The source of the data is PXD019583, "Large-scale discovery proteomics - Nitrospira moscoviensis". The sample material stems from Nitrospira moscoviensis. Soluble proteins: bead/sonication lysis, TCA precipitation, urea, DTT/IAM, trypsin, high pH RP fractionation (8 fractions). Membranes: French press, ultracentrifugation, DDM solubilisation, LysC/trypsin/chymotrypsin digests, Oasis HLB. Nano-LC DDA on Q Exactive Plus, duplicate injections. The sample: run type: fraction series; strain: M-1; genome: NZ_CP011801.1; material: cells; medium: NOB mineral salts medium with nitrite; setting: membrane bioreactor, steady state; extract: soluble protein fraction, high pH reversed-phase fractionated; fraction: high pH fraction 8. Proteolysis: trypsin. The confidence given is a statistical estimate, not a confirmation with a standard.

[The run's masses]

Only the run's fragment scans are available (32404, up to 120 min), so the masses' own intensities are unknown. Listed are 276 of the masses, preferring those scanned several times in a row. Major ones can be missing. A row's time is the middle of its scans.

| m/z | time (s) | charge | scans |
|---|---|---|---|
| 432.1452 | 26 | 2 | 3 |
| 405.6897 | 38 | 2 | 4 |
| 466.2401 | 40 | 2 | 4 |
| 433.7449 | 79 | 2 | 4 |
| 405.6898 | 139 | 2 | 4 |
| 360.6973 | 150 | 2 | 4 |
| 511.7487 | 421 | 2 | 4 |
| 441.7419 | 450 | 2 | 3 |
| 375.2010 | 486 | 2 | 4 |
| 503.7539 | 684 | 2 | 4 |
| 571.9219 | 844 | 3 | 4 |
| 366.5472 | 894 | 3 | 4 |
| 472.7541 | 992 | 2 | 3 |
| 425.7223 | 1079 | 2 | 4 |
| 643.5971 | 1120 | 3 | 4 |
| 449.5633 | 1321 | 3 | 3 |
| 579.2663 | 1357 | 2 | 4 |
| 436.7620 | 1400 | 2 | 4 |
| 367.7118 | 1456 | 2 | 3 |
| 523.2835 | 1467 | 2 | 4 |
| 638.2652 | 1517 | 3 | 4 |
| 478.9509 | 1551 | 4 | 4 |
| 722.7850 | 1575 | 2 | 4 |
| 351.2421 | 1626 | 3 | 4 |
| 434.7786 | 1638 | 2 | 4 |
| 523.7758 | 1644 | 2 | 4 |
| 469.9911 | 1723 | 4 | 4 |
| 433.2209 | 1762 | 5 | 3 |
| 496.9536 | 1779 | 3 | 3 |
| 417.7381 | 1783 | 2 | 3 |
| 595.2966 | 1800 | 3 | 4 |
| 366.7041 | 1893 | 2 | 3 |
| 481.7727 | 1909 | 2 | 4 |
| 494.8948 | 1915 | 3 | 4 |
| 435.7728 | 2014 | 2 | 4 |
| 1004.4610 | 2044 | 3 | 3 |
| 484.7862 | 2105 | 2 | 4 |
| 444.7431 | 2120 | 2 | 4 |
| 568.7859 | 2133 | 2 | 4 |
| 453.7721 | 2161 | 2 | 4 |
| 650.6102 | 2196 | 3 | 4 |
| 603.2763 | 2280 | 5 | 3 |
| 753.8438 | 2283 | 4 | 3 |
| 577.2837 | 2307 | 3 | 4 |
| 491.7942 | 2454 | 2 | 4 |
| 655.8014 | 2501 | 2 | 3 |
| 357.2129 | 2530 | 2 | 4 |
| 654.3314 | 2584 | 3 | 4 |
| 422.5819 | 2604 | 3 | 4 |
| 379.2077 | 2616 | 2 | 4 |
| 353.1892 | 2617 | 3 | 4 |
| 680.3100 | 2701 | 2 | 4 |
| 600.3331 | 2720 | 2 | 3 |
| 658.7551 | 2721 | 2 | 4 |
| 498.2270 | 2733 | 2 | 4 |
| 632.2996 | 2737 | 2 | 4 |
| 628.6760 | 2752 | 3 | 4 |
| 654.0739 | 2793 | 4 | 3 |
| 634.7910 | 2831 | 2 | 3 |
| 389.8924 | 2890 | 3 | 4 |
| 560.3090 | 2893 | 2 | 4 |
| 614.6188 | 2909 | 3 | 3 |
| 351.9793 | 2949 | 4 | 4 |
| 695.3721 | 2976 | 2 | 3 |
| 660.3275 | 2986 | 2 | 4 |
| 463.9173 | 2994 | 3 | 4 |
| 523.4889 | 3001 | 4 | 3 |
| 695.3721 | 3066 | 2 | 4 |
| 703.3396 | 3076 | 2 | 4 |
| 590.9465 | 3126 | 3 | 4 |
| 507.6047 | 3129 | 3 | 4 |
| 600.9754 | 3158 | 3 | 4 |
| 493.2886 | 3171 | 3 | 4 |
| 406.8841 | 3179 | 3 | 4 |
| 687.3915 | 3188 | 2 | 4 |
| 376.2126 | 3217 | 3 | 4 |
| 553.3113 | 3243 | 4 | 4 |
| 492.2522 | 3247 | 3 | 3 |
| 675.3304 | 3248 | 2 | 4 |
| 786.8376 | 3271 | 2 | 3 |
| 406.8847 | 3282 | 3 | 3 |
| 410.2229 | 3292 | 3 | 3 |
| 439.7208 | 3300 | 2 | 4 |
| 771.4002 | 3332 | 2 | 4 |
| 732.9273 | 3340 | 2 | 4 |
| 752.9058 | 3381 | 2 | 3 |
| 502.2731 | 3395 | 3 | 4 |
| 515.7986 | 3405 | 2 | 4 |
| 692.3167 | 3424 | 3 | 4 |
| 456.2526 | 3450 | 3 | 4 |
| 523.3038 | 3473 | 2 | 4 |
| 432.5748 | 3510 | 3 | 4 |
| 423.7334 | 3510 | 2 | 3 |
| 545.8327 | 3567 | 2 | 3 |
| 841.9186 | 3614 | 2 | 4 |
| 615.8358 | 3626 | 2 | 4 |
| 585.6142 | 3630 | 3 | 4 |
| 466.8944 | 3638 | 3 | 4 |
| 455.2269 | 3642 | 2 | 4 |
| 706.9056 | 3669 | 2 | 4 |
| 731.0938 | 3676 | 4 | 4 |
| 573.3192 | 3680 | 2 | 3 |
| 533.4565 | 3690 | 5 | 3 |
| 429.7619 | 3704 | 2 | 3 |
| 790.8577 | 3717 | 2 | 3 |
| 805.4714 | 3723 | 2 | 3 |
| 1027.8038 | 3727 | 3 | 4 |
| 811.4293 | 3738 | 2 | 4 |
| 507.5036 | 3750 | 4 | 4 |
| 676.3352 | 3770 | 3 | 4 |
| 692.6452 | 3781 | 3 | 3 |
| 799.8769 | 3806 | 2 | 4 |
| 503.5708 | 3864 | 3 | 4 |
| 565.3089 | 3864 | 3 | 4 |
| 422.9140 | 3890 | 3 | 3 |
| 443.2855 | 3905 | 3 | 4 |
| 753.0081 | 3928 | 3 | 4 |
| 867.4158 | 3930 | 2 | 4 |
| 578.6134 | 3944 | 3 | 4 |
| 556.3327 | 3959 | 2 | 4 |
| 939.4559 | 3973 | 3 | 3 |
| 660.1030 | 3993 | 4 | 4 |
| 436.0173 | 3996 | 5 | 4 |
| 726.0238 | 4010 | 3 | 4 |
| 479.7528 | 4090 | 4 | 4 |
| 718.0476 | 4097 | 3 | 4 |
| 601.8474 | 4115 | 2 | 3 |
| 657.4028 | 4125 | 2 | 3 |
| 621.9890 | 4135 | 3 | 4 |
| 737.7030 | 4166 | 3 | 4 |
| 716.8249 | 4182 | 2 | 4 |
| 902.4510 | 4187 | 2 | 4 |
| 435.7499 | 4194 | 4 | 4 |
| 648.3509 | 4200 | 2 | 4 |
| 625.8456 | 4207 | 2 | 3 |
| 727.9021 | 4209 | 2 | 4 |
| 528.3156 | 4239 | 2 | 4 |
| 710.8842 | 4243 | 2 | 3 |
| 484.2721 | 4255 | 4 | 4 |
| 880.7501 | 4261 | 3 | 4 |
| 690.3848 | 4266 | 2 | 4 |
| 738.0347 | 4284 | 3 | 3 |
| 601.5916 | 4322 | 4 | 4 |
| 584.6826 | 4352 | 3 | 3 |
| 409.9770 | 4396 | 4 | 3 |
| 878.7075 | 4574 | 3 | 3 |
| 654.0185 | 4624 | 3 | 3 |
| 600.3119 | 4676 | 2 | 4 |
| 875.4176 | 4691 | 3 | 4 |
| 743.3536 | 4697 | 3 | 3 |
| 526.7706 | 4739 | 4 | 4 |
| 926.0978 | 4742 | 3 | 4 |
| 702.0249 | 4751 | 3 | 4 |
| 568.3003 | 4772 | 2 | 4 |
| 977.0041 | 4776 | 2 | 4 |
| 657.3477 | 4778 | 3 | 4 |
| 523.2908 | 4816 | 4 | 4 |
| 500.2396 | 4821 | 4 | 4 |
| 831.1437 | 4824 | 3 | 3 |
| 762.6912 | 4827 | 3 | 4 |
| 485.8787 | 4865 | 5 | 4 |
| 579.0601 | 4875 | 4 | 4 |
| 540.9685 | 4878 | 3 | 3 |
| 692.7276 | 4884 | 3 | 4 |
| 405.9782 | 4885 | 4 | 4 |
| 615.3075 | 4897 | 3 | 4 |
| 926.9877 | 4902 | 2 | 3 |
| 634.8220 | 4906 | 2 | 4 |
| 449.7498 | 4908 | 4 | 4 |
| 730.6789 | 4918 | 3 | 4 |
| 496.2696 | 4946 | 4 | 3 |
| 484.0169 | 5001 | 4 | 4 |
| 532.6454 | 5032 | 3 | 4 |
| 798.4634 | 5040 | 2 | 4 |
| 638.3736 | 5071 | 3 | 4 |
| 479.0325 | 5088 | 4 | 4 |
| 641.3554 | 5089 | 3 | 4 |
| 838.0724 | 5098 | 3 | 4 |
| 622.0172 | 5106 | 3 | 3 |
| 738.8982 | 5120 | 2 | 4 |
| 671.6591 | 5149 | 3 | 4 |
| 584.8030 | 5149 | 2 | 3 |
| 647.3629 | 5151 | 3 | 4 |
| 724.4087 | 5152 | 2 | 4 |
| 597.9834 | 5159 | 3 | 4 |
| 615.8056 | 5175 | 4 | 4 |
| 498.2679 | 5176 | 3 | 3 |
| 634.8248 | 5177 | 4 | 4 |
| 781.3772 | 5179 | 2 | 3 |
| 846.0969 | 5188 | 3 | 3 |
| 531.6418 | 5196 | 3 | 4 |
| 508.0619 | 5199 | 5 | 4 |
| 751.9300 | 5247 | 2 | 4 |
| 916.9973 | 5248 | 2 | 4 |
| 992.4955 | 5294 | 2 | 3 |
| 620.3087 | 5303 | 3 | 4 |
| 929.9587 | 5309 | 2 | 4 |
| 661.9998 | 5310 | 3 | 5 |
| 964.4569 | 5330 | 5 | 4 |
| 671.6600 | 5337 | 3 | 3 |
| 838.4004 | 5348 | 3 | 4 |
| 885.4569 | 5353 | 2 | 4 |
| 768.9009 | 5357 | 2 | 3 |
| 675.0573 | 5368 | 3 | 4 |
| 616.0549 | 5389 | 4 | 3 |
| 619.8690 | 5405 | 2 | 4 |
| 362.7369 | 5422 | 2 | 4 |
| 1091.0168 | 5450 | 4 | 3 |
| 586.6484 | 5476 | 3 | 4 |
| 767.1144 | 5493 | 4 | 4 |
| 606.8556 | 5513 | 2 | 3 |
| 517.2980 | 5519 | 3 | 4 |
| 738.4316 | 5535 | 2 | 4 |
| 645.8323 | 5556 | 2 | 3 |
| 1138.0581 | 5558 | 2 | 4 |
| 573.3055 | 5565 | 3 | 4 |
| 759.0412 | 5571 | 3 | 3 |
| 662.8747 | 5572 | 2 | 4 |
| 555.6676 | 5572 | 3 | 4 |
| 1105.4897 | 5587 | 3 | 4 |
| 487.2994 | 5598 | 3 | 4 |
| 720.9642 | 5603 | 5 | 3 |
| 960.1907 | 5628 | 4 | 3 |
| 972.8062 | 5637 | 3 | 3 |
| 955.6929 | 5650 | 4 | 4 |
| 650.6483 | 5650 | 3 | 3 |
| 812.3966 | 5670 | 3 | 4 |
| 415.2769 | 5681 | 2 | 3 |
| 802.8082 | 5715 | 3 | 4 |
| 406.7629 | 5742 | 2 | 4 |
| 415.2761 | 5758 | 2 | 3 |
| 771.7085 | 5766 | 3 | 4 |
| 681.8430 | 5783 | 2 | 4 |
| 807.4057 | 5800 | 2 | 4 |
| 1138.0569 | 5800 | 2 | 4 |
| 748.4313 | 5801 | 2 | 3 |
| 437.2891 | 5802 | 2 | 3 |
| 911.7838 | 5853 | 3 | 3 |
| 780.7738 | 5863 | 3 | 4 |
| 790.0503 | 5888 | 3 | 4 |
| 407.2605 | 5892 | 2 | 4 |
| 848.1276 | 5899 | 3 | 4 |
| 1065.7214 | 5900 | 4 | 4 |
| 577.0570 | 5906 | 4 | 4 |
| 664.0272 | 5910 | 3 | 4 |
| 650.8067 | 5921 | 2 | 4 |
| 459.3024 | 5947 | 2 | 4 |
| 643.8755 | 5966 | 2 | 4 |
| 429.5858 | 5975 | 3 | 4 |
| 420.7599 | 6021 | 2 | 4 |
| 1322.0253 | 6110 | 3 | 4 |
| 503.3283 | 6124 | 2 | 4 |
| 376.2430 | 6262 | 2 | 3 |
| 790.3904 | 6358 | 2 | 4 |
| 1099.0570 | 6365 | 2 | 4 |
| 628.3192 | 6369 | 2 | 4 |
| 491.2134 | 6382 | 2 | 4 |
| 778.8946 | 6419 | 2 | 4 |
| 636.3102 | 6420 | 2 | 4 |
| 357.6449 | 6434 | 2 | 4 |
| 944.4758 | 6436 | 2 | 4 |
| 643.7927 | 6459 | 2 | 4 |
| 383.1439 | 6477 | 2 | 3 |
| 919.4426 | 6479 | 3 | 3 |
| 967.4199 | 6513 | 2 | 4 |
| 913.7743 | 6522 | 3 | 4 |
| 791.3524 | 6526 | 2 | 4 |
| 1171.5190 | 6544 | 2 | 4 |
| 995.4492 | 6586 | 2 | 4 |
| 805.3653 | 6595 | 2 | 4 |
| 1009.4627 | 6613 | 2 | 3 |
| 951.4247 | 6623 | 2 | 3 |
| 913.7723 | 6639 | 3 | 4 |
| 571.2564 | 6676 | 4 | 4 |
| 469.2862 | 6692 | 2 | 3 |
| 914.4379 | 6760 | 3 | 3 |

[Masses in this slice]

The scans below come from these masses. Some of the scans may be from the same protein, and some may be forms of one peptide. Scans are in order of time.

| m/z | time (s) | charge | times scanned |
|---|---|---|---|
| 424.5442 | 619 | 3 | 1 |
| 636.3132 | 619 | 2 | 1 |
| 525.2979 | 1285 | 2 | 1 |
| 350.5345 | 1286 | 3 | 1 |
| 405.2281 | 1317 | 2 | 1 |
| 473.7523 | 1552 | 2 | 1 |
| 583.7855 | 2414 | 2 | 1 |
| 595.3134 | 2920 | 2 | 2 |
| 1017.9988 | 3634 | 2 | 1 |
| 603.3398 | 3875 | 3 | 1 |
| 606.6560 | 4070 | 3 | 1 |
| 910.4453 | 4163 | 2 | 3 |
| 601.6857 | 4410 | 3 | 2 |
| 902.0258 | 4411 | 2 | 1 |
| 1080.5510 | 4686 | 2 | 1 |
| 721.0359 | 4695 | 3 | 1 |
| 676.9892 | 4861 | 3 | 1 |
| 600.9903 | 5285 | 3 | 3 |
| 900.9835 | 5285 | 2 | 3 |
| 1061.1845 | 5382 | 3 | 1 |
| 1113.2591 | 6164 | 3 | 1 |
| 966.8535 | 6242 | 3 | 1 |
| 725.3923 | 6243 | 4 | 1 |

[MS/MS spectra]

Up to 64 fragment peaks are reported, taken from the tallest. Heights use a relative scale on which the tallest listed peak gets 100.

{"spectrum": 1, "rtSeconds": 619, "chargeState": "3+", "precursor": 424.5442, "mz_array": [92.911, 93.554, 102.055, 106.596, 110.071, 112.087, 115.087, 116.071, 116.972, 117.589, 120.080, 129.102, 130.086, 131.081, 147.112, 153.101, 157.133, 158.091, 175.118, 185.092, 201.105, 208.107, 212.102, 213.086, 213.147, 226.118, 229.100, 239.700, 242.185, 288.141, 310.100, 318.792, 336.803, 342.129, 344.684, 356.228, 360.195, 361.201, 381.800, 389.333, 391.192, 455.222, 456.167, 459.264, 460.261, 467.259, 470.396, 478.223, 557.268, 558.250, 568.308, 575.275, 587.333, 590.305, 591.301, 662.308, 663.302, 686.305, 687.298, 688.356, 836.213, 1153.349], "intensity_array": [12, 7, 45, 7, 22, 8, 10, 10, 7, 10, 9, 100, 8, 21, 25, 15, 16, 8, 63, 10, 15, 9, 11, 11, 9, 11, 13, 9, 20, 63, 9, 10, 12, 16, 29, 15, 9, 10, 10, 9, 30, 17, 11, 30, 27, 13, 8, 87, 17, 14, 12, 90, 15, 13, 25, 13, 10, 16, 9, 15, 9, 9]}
Fragment matches: 102.055 [E immonium], 112.087 [R-NH3 immonium], 158.091 [y1-NH3], 175.118 [y1], 242.185 [b2], 288.141 [y5(2+)], 342.129 [int PDE], 356.228 [b3], 391.192 [y3], 455.222 [int KNPD], 456.167 [int NPDE], 478.223 [y4], 557.268 [y5-H2O], 558.250 [y5-NH3], 568.308 [b5], 575.275 [y5], 686.305 [y6-H2O], 687.298 [y6-NH3]
Proposed peptide: LKNPDEPSSER
Estimated probability: 0.98
Protein: Polyribonucleotide nucleotidyltransferase (pnp, A0A0K2GJQ2)

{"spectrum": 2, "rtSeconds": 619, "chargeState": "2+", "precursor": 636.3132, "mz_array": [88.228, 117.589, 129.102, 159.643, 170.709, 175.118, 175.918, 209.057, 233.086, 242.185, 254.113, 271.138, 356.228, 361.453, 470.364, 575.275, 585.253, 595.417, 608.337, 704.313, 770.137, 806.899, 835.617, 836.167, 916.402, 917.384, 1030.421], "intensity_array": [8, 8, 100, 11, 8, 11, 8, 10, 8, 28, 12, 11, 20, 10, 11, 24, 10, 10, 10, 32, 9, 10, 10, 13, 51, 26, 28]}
The same neutral mass as scan 1, in a different charge state and at about the same time. Shared peaks include that scan's b2, b3, y1 and y5.
Fragment matches: 175.118 [y1], 242.185 [b2], 356.228 [b3], 575.275 [y5], 704.313 [y6], 916.402 [y8]
Proposed peptide: LKNPDEPSSER
Estimated probability: 0.99
Protein: Polyribonucleotide nucleotidyltransferase (pnp, A0A0K2GJQ2)

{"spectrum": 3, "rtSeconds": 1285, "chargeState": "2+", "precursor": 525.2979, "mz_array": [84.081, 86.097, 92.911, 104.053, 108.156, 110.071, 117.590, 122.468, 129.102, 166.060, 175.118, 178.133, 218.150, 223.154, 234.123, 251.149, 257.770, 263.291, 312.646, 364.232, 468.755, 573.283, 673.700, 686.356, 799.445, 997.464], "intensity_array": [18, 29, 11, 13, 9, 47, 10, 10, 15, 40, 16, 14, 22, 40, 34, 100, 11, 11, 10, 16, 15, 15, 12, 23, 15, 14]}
Fragment matches: 84.081 [K-NH3 immonium], 86.097 [L/I immonium], 104.053 [M immonium], 110.071 [H immonium], 129.102 [y1-H2O], 218.150 [y2], 223.154 [a2], 251.149 [b2], 364.232 [b3], 468.755 [y8(2+)], 573.283 [y5], 686.356 [y6], 799.445 [y7]
Proposed peptide: LHILSHMAK
Estimated probability: 0.99
Protein: Polyribonucleotide nucleotidyltransferase (pnp, A0A0K2GJQ2)

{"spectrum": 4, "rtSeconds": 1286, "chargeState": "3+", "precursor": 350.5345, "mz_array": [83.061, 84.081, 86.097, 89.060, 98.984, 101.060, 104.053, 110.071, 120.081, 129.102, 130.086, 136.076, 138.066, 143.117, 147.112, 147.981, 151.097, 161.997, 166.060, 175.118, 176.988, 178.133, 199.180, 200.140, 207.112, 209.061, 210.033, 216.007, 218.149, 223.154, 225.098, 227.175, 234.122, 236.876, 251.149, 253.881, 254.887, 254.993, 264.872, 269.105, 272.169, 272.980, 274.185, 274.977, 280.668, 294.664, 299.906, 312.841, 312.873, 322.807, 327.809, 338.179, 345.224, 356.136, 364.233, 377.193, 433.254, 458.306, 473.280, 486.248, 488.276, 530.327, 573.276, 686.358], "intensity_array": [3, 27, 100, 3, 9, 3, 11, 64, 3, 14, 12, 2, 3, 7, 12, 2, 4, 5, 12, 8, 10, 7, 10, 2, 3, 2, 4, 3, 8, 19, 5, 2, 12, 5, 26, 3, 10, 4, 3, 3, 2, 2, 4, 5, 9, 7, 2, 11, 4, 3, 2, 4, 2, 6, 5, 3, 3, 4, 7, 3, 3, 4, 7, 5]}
Same neutral mass as scan 3, in a different charge state and at about the same time. The peaks in common include scan 3's b2, b3, y2, y5 and y6.
Fragment matches: 84.081 [K-NH3 immonium], 86.097 [L/I immonium], 104.053 [M immonium], 110.071 [H immonium], 129.102 [y1-H2O], 130.086 [y1-NH3], 147.112 [y1], 199.180 [int IL-CO], 200.140 [y2-H2O], 218.149 [y2], 223.154 [a2], 225.098 [int SH], 227.175 [int IL], 251.149 [b2], 269.105 [int HM], 312.841 [y8(3+)], 338.179 [int LSH], 356.136 [int SHM], 364.233 [b3], 486.248 [y4], 573.276 [y5], 686.358 [y6]
Proposed peptide: LHILSHMAK
Estimated probability: 0.99
Protein: Polyribonucleotide nucleotidyltransferase (pnp, A0A0K2GJQ2)

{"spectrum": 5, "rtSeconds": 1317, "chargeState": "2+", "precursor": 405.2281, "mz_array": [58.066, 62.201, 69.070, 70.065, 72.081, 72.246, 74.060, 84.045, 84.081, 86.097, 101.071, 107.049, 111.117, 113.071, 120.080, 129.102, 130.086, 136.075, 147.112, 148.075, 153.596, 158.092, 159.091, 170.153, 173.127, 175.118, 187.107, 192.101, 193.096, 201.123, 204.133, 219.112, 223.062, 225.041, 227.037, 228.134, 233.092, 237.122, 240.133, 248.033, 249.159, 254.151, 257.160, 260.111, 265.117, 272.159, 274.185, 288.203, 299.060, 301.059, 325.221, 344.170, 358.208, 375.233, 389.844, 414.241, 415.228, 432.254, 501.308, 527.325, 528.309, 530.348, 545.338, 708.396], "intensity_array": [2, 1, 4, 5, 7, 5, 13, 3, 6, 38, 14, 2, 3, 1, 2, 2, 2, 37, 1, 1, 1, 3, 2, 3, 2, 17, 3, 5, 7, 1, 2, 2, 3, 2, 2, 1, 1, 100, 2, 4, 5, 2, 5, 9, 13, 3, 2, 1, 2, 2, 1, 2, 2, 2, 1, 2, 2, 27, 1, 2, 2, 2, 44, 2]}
Fragment matches: 72.081 [V immonium], 74.060 [a1], 86.097 [L/I immonium], 136.075 [Y immonium], 158.092 [y1-NH3], 173.127 [int TV-CO], 175.118 [y1], 201.123 [int TV], 237.122 [a2], 257.160 [y2-NH3], 265.117 [b2], 272.159 [int LGT], 274.185 [y2], 358.208 [y3-NH3], 375.233 [y3], 414.241 [y4-H2O], 415.228 [y4-NH3], 432.254 [y4], 527.325 [y5-H2O], 528.309 [y5-NH3], 545.338 [y5], 708.396 [y6]
Proposed peptide: TYLGTVR
Estimated probability: 0.99
Protein: Polyribonucleotide nucleotidyltransferase (pnp, A0A0K2GJQ2)

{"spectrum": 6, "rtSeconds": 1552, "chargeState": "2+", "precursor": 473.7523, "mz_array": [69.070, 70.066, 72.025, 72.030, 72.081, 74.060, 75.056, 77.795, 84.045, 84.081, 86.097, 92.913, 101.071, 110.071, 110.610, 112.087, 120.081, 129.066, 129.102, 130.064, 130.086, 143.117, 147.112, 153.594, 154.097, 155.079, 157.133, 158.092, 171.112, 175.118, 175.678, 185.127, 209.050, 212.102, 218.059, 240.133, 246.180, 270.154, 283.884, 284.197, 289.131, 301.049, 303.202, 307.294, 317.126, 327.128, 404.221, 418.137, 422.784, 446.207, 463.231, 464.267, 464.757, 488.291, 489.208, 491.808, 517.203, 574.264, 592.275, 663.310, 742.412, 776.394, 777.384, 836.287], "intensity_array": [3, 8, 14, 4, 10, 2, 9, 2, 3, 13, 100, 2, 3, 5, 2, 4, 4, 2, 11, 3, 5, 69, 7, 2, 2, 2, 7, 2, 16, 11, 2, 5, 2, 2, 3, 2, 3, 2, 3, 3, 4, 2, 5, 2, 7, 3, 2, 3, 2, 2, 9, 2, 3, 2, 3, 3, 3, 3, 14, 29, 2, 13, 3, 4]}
Fragment matches: 72.081 [V immonium], 84.045 [E-H2O immonium], 84.081 [K-NH3 immonium], 86.097 [L/I immonium], 129.102 [y1-H2O], 130.086 [y1-NH3], 143.117 [a2], 147.112 [y1], 157.133 [int IA-CO], 171.112 [b2], 185.127 [int IA], 218.059 [int C[+57.0215]G], 246.180 [y2], 284.197 [b3], 303.202 [y3], 317.126 [int C[+57.0215]GV], 418.137 [int AEC[+57.0215]G], 446.207 [y4-NH3], 463.231 [y4], 574.264 [y5-H2O], 592.275 [y5], 663.310 [y6], 776.394 [y7]
Proposed peptide: GIIAEC[+57.0215]GVK
Estimated probability: 0.99
Protein: Polyribonucleotide nucleotidyltransferase (pnp, A0A0K2GJQ2)

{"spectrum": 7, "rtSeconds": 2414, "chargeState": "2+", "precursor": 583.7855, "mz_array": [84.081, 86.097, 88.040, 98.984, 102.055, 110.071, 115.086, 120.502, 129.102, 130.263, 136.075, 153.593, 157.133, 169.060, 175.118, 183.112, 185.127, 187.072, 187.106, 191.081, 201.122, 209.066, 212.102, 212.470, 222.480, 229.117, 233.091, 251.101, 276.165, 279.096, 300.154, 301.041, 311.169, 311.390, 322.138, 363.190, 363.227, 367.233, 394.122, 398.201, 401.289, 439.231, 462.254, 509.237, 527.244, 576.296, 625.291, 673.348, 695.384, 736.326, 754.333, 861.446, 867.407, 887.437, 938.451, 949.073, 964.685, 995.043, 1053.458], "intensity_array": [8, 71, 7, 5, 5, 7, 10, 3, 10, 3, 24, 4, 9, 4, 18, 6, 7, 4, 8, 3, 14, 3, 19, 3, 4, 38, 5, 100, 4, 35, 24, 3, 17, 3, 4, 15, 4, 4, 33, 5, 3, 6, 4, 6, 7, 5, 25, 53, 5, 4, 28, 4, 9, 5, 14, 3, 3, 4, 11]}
Fragment matches: 86.097 [L/I immonium], 88.040 [D immonium], 102.055 [E immonium], 136.075 [Y immonium], 175.118 [y1], 201.122 [a2], 229.117 [b2], 276.165 [y2], 300.154 [b3], 439.231 [y3], 527.244 [y9(2+)], 625.291 [y5], 736.326 [y6-H2O], 754.333 [y6], 938.451 [y8]
Proposed peptide: IDALEGEYTR
Estimated probability: 0.99
Protein: Polyribonucleotide nucleotidyltransferase (pnp, A0A0K2GJQ2)
Likely co-fragmented peptide: DYDVPNVSEK (2+, m/z 583.27): 279.096 [b2], 394.122 [b3], 462.254 [y4], 576.296 [y5], 673.348 [y6], 887.437 [y8]

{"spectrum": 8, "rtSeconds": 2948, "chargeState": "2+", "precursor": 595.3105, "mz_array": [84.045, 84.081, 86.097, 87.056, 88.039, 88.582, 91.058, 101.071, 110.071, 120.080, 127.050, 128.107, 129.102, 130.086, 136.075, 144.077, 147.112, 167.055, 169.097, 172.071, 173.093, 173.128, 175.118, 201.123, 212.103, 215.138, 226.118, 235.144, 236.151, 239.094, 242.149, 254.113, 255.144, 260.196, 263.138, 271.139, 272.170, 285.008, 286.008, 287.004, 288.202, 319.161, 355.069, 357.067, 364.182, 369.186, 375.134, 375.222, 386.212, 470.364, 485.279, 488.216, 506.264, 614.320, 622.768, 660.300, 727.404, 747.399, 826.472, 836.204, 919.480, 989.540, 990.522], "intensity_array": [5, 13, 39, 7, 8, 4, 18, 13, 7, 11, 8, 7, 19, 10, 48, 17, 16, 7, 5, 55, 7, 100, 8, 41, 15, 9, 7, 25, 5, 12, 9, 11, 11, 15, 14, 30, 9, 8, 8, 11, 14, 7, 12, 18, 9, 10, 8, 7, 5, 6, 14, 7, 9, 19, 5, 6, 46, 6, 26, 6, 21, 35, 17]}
Fragment matches: 84.045 [Q-NH3 immonium], 84.081 [K-NH3 immonium], 86.097 [L/I immonium], 87.056 [a1], 88.039 [D immonium], 101.071 [Q immonium], 129.102 [y1-H2O], 130.086 [y1-NH3], 144.077 [a2], 147.112 [y1], 172.071 [b2], 254.113 [b3-NH3], 260.196 [y2], 271.139 [b3], 375.134 [int QMD], 375.222 [y3], 488.216 [int LQMD], 506.264 [y4], 747.399 [y6], 919.480 [y8]
Proposed peptide: NGVTALQMDIK
Estimated probability: 0.90
Protein: Polyribonucleotide nucleotidyltransferase (pnp, A0A0K2GJQ2)

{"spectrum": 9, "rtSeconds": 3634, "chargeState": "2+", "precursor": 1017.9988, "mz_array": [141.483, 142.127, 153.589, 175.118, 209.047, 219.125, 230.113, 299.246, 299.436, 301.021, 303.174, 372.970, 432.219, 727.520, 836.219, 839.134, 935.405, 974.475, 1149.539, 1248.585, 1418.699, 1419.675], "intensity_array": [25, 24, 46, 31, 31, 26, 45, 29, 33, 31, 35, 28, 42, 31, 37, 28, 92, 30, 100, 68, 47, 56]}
Fragment matches: 175.118 [y1], 230.113 [int TQ], 303.174 [y2], 432.219 [y3], 935.405 [y8], 1149.539 [y10], 1248.585 [y11], 1418.699 [y13]
Proposed peptide: GETQSLAVVTLGTTEDEQR via the M+1 peak
Estimated probability: 0.90
Protein: Polyribonucleotide nucleotidyltransferase (pnp, A0A0K2GJQ2)

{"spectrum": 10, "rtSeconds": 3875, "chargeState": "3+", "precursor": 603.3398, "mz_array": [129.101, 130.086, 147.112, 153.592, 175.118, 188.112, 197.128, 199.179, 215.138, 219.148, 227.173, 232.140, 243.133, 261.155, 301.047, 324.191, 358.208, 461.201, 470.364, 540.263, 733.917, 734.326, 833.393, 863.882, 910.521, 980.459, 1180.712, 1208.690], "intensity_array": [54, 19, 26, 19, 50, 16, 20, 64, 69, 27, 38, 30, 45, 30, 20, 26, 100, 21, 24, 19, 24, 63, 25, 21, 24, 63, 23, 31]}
Fragment matches: 129.101 [y1-H2O], 130.086 [y1-NH3], 147.112 [y1], 215.138 [a2], 243.133 [b2], 261.155 [y2], 324.191 [b3-H2O], 358.208 [y3]
Proposed peptide: ELVAQPIRDAIMIPNK
Estimated probability: 0.90
Protein: Polyribonucleotide nucleotidyltransferase (pnp, A0A0K2GJQ2)

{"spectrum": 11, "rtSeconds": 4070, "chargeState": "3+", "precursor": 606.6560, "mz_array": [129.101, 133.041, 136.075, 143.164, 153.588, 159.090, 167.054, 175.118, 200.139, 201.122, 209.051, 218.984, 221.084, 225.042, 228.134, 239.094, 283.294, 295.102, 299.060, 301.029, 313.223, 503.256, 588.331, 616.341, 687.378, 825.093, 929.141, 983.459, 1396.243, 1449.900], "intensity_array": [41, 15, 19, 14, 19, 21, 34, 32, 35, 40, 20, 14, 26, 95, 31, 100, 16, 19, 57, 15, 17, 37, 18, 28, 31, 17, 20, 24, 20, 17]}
Fragment matches: 175.118 [y1], 200.139 [a3], 228.134 [b3], 503.256 [y4], 616.341 [y5], 687.378 [y6]
Proposed peptide: IGGITTALM[+15.9949]QQALEQAR via the M+1 peak
Estimated probability: 0.90
Protein: Polyribonucleotide nucleotidyltransferase (pnp, A0A0K2GJQ2)

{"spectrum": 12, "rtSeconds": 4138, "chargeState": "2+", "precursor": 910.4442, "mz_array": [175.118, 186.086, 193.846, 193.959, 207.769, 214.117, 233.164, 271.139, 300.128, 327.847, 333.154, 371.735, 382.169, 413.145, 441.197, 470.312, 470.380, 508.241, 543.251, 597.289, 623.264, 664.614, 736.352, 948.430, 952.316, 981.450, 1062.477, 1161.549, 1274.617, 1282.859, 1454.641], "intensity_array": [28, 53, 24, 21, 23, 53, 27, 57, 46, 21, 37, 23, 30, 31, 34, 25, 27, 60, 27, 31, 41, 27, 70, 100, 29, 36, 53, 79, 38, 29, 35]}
Fragment matches: 186.086 [int GQ], 214.117 [b2], 271.139 [b3], 300.128 [int NGQ], 333.154 [int GQF], 382.169 [b4-NH3], 441.197 [int PDLD], 508.241 [y4], 623.264 [y5], 736.352 [y6], 948.430 [y8], 1062.477 [y9], 1161.549 [y10], 1274.617 [y11]
Proposed peptide: VNGQFIVNPDLDTMEK
Estimated probability: 0.99
Protein: Polyribonucleotide nucleotidyltransferase (pnp, A0A0K2GJQ2)

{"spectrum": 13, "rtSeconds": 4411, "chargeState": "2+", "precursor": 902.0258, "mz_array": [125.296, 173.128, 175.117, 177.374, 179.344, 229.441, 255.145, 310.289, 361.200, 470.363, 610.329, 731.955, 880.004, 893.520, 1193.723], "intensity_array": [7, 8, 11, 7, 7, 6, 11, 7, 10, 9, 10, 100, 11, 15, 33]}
Fragment matches: 175.117 [y1], 255.145 [y2-NH3], 610.329 [b6], 731.955 [y13(2+)], 893.520 [parent-NH3(2+)], 1193.723 [y11]
Proposed peptide: GPADIRPITIEVGVLPR
Estimated probability: 0.60
Next best: something unlisted 0.40
Protein: Polyribonucleotide nucleotidyltransferase (pnp, A0A0K2GJQ2), if the peptide is right

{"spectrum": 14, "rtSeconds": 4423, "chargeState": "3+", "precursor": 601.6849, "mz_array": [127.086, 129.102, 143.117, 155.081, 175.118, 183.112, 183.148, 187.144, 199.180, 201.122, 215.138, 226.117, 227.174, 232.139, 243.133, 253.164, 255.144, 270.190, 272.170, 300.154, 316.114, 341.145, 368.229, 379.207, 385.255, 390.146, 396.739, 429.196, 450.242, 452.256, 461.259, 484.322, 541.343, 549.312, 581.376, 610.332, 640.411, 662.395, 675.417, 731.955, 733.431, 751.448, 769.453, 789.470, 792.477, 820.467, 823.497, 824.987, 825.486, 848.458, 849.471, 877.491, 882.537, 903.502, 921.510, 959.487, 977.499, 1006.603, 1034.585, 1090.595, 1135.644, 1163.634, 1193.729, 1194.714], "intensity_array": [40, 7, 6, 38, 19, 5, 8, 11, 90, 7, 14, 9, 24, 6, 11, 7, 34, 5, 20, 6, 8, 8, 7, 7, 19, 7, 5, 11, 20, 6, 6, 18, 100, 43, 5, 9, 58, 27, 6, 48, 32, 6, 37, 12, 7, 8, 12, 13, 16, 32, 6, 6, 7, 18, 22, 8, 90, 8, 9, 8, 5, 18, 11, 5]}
Fragment matches: 127.086 [a2], 155.081 [b2], 175.118 [y1], 187.144 [int IT-CO], 215.138 [int IT], 226.117 [b3], 243.133 [int IE], 255.144 [y2-NH3], 270.190 [int IR], 272.170 [y2], 300.154 [int ADI], 341.145 [b4], 368.229 [y3-NH3], 385.255 [y3], 452.256 [b9-H2O(2+)], 461.259 [b9(2+)], 484.322 [y4], 541.343 [y5], 610.332 [b6], 640.411 [y6], 675.417 [y12(2+)], 731.955 [y13(2+)], 751.448 [y7-H2O], 769.453 [y7], 789.470 [y14(2+)], 820.467 [b8], 824.987 [y15(2+)], 825.486 [y15(2+) M+1], 882.537 [y8], 903.502 [b9-H2O], 921.510 [b9], 1006.603 [a10], 1034.585 [b10], 1135.644 [a11], 1163.634 [b11], 1193.729 [y11]
Proposed peptide: GPADIRPITIEVGVLPR
Estimated probability: 0.99
Protein: Polyribonucleotide nucleotidyltransferase (pnp, A0A0K2GJQ2)

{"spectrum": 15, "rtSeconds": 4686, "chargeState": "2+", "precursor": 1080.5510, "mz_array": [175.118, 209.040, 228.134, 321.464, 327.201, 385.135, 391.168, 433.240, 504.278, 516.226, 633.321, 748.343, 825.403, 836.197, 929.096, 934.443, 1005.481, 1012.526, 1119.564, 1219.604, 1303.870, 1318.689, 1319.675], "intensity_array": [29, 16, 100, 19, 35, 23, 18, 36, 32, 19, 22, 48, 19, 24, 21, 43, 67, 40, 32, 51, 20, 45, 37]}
Fragment matches: 228.134 [b2], 327.201 [b3], 433.240 [y4], 504.278 [y5], 633.321 [y6], 748.343 [y7], 825.403 [b8-NH3], 934.443 [y9], 1005.481 [y10], 1219.604 [y12], 1318.689 [y13]
Proposed peptide: INVEDTGIVTIASVDEASAQK
Estimated probability: 0.99
Protein: Polyribonucleotide nucleotidyltransferase (pnp, A0A0K2GJQ2)

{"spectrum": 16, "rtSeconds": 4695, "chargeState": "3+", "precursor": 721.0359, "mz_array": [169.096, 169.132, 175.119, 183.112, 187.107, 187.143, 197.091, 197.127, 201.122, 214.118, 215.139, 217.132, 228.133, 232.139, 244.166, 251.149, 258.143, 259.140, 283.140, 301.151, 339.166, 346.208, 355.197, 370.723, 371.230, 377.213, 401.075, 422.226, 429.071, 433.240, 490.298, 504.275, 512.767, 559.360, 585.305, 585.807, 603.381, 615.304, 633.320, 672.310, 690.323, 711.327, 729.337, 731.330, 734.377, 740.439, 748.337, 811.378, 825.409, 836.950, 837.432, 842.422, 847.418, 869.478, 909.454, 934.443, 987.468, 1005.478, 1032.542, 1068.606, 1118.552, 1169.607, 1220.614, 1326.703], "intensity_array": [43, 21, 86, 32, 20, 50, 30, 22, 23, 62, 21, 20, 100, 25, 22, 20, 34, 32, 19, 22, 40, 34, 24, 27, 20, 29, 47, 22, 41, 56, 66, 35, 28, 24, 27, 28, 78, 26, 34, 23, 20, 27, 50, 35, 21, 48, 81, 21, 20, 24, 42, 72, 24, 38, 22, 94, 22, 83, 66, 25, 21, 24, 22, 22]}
Fragment matches: 228.133 [b2], 258.143 [y2-NH3], 346.208 [y3], 371.230 [int TGIV], 433.240 [y4], 504.275 [y5], 615.304 [y6-H2O], 633.320 [y6], 672.310 [b6], 711.327 [b7-H2O], 729.337 [b7], 748.337 [y7], 842.422 [b8], 847.418 [y8], 934.443 [y9], 987.468 [y10-H2O], 1005.478 [y10], 1118.552 [y11]
Proposed peptide: INVEDTGIVTIASVDEASAQK via the M+1 peak
Estimated probability: 0.99
Protein: Polyribonucleotide nucleotidyltransferase (pnp, A0A0K2GJQ2)

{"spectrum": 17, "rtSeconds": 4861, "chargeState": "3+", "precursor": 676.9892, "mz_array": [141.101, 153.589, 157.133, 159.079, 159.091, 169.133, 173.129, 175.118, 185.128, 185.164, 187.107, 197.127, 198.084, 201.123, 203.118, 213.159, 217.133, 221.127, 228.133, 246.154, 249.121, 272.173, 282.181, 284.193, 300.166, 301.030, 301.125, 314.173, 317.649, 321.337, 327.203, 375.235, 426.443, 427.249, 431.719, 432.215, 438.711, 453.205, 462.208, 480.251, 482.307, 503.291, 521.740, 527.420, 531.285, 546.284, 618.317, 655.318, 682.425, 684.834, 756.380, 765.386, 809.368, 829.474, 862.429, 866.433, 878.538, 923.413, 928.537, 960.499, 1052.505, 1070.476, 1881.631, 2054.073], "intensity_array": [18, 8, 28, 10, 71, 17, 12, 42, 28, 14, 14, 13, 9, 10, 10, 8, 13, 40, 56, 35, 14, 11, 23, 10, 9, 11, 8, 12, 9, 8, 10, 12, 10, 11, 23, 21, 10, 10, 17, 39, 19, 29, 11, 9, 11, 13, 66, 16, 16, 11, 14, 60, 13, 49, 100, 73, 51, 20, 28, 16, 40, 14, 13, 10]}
Fragment matches: 175.118 [y1], 221.127 [a2], 246.154 [y2], 249.121 [b2], 431.719 [y8(2+)], 432.215 [y4], 453.205 [b7-H2O(2+)], 462.208 [b7(2+)], 480.251 [y9(2+)], 531.285 [y5], 618.317 [y6], 765.386 [y7], 809.368 [b6], 862.429 [y8], 923.413 [b7], 1070.476 [b8]
Proposed peptide: TFM[+15.9949]LHYNFPPFSVGEAR
Estimated probability: 0.98
Protein: Polyribonucleotide nucleotidyltransferase (pnp, A0A0K2GJQ2)

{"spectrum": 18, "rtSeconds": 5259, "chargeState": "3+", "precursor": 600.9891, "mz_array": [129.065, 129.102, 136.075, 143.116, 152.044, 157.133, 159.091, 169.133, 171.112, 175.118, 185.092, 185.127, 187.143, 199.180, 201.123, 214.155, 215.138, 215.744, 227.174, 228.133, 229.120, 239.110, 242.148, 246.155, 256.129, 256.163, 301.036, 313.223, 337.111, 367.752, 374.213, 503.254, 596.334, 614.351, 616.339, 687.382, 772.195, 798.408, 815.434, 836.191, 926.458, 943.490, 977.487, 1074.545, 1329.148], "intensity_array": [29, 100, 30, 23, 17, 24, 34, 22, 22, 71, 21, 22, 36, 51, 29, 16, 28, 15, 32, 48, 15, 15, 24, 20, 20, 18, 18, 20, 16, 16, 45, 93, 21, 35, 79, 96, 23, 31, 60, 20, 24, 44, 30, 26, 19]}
Fragment matches: 143.116 [a2], 157.133 [int AL-CO], 171.112 [b2], 175.118 [y1], 185.127 [int AL], 187.143 [int IT-CO], 215.138 [int IT], 228.133 [b3], 246.155 [y2], 374.213 [y3], 503.254 [y4], 596.334 [b7-H2O], 614.351 [b7], 616.339 [y5], 687.382 [y6], 798.408 [y7-NH3], 815.434 [y7], 926.458 [y8-NH3], 943.490 [y8]
Proposed peptide: IGGITTALMQQALEQAR
Estimated probability: 0.99
Protein: Polyribonucleotide nucleotidyltransferase (pnp, A0A0K2GJQ2)

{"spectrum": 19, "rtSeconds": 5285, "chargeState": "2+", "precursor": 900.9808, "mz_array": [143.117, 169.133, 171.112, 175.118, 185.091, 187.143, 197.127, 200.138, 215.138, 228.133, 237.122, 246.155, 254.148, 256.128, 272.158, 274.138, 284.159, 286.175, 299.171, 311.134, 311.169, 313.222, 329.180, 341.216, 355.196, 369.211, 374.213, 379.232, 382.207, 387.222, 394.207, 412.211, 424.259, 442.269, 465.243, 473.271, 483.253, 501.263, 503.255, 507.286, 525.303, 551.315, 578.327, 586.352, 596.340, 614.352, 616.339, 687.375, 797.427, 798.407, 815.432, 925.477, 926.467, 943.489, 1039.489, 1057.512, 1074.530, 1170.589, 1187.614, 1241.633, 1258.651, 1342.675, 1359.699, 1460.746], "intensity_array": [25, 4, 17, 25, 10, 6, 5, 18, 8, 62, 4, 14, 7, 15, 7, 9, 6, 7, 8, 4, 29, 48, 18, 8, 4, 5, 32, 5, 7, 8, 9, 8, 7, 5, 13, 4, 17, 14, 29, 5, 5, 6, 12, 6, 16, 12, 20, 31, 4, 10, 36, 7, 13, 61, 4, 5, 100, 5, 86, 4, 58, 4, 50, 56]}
Same neutral mass as scan 18, in a different charge state and at about the same time. Recurring here: scan 18's y1, y2, y3, y4, y5, y6, y7 and y8.
Fragment matches: 143.117 [a2], 171.112 [b2], 175.118 [y1], 187.143 [int IT-CO], 197.127 [int IT-H2O], 200.138 [a3], 215.138 [int IT], 228.133 [b3], 246.155 [y2], 254.148 [int GIT-H2O], 256.128 [int TTA-H2O], 272.158 [int GIT], 274.138 [int TTA], 286.175 [int TAL], 313.222 [a4], 329.180 [int GGIT], 341.216 [b4], 374.213 [y3], 387.222 [int ITTA], 442.269 [b5], 503.255 [y4], 525.303 [b6-H2O], 586.352 [a7], 596.340 [b7-H2O], 614.352 [b7], 616.339 [y5], 687.375 [y6], 797.427 [y7-H2O], 798.407 [y7-NH3], 815.432 [y7], 925.477 [y8-H2O], 926.467 [y8-NH3], 943.489 [y8], 1057.512 [y9-NH3], 1074.530 [y9], 1170.589 [y10-NH3], 1187.614 [y10], 1241.633 [y11-NH3], 1258.651 [y11], 1342.675 [y12-NH3], 1359.699 [y12], 1460.746 [y13]
Proposed peptide: IGGITTALMQQALEQAR
Estimated probability: 0.99
Protein: Polyribonucleotide nucleotidyltransferase (pnp, A0A0K2GJQ2)

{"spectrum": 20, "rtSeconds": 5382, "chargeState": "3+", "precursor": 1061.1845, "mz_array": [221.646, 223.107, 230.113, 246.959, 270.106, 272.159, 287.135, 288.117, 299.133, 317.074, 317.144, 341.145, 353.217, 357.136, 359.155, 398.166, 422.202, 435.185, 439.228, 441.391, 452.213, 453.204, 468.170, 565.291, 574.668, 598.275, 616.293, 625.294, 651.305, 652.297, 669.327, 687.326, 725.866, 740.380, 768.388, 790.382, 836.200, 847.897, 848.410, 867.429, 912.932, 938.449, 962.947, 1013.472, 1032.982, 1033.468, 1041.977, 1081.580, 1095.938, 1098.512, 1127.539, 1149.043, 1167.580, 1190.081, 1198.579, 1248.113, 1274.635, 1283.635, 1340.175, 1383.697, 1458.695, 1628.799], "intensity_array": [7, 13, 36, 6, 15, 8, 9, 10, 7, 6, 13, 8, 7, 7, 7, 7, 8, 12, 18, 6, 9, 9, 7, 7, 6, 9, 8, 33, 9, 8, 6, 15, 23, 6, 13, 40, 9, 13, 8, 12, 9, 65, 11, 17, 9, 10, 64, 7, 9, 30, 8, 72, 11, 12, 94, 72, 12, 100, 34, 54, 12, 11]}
Relative to scan 7, the neutral mass is about 2014.98 Da heavier. The peaks in common include that scan's y3, y5 and y8.
Fragment matches: 230.113 [int TQ], 270.106 [b3-H2O], 272.159 [int SLA], 288.117 [b3], 299.133 [int TQS-H2O], 317.144 [int TQS], 341.145 [int ETQ-H2O], 359.155 [int ETQ], 398.166 [b4-H2O], 422.202 [y3-NH3], 439.228 [y3], 598.275 [b6-H2O], 616.293 [b6], 625.294 [y5], 669.327 [b7-H2O], 687.326 [b7], 725.866 [y12(2+)], 768.388 [b8-H2O], 790.382 [y13(2+)], 847.897 [y14(2+)], 867.429 [y7], 938.449 [y8], 962.947 [y16(2+)], 1013.472 [y17(2+)], 1032.982 [y18-H2O(2+)], 1033.468 [y18-NH3(2+)], 1041.977 [y18(2+)], 1081.580 [b11-H2O], 1098.512 [y19(2+)], 1149.043 [y20(2+)], 1190.081 [y21-NH3(2+)], 1198.579 [y21(2+)], 1248.113 [y22(2+)], 1274.635 [y23-H2O(2+)], 1283.635 [y23(2+)], 1340.175 [y24(2+)], 1383.697 [y25(2+)]
Proposed peptide: GETQSLAVVTLGTTEDEQRIDALEGEYTR
Estimated probability: 0.99
Protein: Polyribonucleotide nucleotidyltransferase (pnp, A0A0K2GJQ2)

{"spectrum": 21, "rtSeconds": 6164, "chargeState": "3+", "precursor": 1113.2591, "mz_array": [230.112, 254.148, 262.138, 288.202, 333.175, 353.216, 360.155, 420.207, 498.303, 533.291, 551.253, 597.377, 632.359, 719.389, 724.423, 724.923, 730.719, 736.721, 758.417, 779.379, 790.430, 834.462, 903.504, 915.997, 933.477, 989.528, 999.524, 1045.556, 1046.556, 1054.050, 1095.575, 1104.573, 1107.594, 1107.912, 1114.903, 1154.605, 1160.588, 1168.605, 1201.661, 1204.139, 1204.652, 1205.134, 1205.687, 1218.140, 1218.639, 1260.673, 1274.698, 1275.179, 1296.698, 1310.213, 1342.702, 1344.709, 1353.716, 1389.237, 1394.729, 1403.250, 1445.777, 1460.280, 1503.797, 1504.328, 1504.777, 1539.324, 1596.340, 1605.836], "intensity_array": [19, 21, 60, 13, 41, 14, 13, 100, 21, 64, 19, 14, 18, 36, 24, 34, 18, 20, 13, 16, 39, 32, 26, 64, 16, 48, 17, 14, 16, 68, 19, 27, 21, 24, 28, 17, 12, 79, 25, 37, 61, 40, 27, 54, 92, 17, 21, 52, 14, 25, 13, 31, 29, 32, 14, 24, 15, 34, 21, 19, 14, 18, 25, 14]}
Fragment matches: 230.112 [int TQ], 262.138 [y2], 333.175 [y3], 420.207 [y4], 498.303 [b4], 533.291 [y5], 632.359 [y6], 719.389 [y7], 724.423 [b12(2+)], 724.923 [b12(2+) M+1], 790.430 [y8], 834.462 [b14(2+)], 903.504 [y9], 915.997 [b15(2+)], 989.528 [b16(2+)], 1054.050 [b17(2+)], 1095.575 [b18-H2O(2+)], 1104.573 [b18(2+)], 1107.594 [parent-NH3(3+)], 1168.605 [b19(2+)], 1218.140 [b20(2+)], 1218.639 [b20(2+) M+1], 1344.709 [b23-H2O(2+)], 1353.716 [b23(2+)], 1394.729 [b24-NH3(2+)], 1403.250 [b24(2+)], 1596.340 [b28(2+)]
Proposed peptide: LIDRPLRPLFPEGYYFETQVIASVLSADK
Estimated probability: 0.99
Protein: Polyribonucleotide nucleotidyltransferase (pnp, A0A0K2GJQ2)

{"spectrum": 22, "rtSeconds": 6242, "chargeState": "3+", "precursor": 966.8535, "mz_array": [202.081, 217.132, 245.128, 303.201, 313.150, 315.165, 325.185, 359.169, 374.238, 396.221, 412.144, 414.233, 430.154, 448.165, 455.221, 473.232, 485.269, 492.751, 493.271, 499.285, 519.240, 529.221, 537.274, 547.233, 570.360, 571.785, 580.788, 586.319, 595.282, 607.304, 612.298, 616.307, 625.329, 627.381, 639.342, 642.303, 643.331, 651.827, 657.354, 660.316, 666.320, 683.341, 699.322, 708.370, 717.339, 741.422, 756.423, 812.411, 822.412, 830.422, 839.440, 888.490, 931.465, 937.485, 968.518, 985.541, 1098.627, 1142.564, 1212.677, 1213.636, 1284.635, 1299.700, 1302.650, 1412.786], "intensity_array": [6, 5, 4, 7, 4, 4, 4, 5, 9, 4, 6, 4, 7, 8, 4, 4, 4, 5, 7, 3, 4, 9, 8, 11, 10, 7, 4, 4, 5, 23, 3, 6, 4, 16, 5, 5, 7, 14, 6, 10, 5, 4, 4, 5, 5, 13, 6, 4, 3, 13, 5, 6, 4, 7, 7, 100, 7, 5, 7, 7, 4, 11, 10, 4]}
Fragment matches: 202.081 [int SN], 217.132 [int PF-CO], 245.128 [int PF], 303.201 [y3], 315.165 [int ISN], 325.185 [int NIP], 359.169 [int PFN], 374.238 [y4], 430.154 [b5-H2O], 448.165 [b5], 493.271 [y10(2+)], 519.240 [a6], 529.221 [b6-H2O], 547.233 [b6], 570.360 [y6], 627.381 [y7], 642.303 [b7-H2O], 660.316 [b7], 699.322 [b8-H2O], 717.339 [b8], 741.422 [y8], 812.411 [b9-H2O], 830.422 [b9], 888.490 [y9], 931.465 [b10], 968.518 [y10-NH3], 985.541 [y10], 1098.627 [y11], 1142.564 [b13-H2O], 1212.677 [y12], 1284.635 [b15-H2O], 1299.700 [y13], 1302.650 [b15], 1412.786 [y14]
Proposed peptide: TGSSDVIGITAASAALAISNIPFNGPVAGVK
Estimated probability: 0.99
Protein: Polyribonucleotide nucleotidyltransferase (pnp, A0A0K2GJQ2)

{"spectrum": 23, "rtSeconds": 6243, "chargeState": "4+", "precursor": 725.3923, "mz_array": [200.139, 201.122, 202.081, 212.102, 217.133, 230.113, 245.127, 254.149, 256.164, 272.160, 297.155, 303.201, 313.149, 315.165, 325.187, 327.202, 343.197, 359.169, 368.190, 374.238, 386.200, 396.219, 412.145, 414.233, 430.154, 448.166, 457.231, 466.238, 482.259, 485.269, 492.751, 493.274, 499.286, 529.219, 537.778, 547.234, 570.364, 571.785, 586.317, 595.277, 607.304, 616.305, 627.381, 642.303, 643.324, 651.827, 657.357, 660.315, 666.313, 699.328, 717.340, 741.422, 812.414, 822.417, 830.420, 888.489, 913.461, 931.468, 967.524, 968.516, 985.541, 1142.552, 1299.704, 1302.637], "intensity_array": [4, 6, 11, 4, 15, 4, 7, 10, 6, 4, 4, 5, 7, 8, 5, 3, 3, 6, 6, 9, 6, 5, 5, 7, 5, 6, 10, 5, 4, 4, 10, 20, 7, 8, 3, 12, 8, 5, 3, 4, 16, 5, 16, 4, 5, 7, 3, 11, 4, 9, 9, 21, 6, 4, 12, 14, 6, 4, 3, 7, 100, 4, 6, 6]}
The same neutral mass as scan 22, in a different charge state and at about the same time. The peaks in common include scan 22's y4, y6, y7, y8, y9, y10, y10(2+) and y13.
Fragment matches: 201.122 [int IS], 202.081 [int SN], 212.102 [int AAS-H2O], 217.133 [int PF-CO], 230.113 [int AAS], 245.127 [int PF], 254.149 [int GPV], 256.164 [int AAL], 272.160 [int GIT], 297.155 [int ISN-H2O], 303.201 [y3], 315.165 [int ISN], 325.187 [int NIP], 327.202 [int AALA], 343.197 [int GITA], 359.169 [int PFN], 368.190 [int NGPV], 374.238 [y4], 386.200 [int AISN], 430.154 [b5-H2O], 448.166 [b5], 493.274 [y10(2+)], 529.219 [b6-H2O], 547.234 [b6], 570.364 [y6], 627.381 [y7], 642.303 [b7-H2O], 660.315 [b7], 699.328 [b8-H2O], 717.340 [b8], 741.422 [y8], 812.414 [b9-H2O], 830.420 [b9], 888.489 [y9], 913.461 [b10-H2O], 931.468 [b10], 968.516 [y10-NH3], 985.541 [y10], 1142.552 [b13-H2O], 1299.704 [y13], 1302.637 [b15]
Proposed peptide: TGSSDVIGITAASAALAISNIPFNGPVAGVK
Estimated probability: 0.99
Protein: Polyribonucleotide nucleotidyltransferase (pnp, A0A0K2GJQ2)

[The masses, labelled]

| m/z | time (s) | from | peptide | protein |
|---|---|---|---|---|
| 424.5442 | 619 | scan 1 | LKNPDEPSSER | pnp |
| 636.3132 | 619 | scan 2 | LKNPDEPSSER | pnp |
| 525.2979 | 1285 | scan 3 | LHILSHMAK | pnp |
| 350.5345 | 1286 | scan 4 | LHILSHMAK | pnp |
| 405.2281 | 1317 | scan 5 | TYLGTVR | pnp |
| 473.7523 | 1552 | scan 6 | GIIAEC[+57.0215]GVK | pnp |
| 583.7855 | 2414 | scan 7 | IDALEGEYTR | pnp |
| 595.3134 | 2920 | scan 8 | NGVTALQMDIK | pnp |
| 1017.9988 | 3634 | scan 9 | GETQSLAVVTLGTTEDEQR via the M+1 peak | pnp |
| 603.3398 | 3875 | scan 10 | ELVAQPIRDAIMIPNK | pnp |
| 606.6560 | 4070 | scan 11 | IGGITTALM[+15.9949]QQALEQAR via the M+1 peak | pnp |
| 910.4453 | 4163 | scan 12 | VNGQFIVNPDLDTMEK | pnp |
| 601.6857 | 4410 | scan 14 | GPADIRPITIEVGVLPR | pnp |
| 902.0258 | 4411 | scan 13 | GPADIRPITIEVGVLPR (uncertain) | pnp, if the peptide is right |
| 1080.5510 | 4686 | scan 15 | INVEDTGIVTIASVDEASAQK | pnp |
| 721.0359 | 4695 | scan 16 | INVEDTGIVTIASVDEASAQK via the M+1 peak | pnp |
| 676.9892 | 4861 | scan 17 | TFM[+15.9949]LHYNFPPFSVGEAR | pnp |
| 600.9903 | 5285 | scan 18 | IGGITTALMQQALEQAR | pnp |
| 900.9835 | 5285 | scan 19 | IGGITTALMQQALEQAR | pnp |
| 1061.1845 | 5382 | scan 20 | GETQSLAVVTLGTTEDEQRIDALEGEYTR | pnp |
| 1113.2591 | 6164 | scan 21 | LIDRPLRPLFPEGYYFETQVIASVLSADK | pnp |
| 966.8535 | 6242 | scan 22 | TGSSDVIGITAASAALAISNIPFNGPVAGVK | pnp |
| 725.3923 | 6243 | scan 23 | TGSSDVIGITAASAALAISNIPFNGPVAGVK | pnp |

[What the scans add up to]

- Scans 1, 2, 3, 4, 5, 6, 7, 8, 9, 10, 11, 12, 14, 15, 16, 17, 18, 19, 20, 21, 22 and 23: 16 peptides of Polyribonucleotide nucleotidyltransferase (pnp, A0A0K2GJQ2). These scans cover residues 92-151, 155-170, 246-261, 279-289, 318-334, 344-389, 498-525, 529-537, 576-605 and 622-628 of its 705 residues. Scan 13 may belong here too.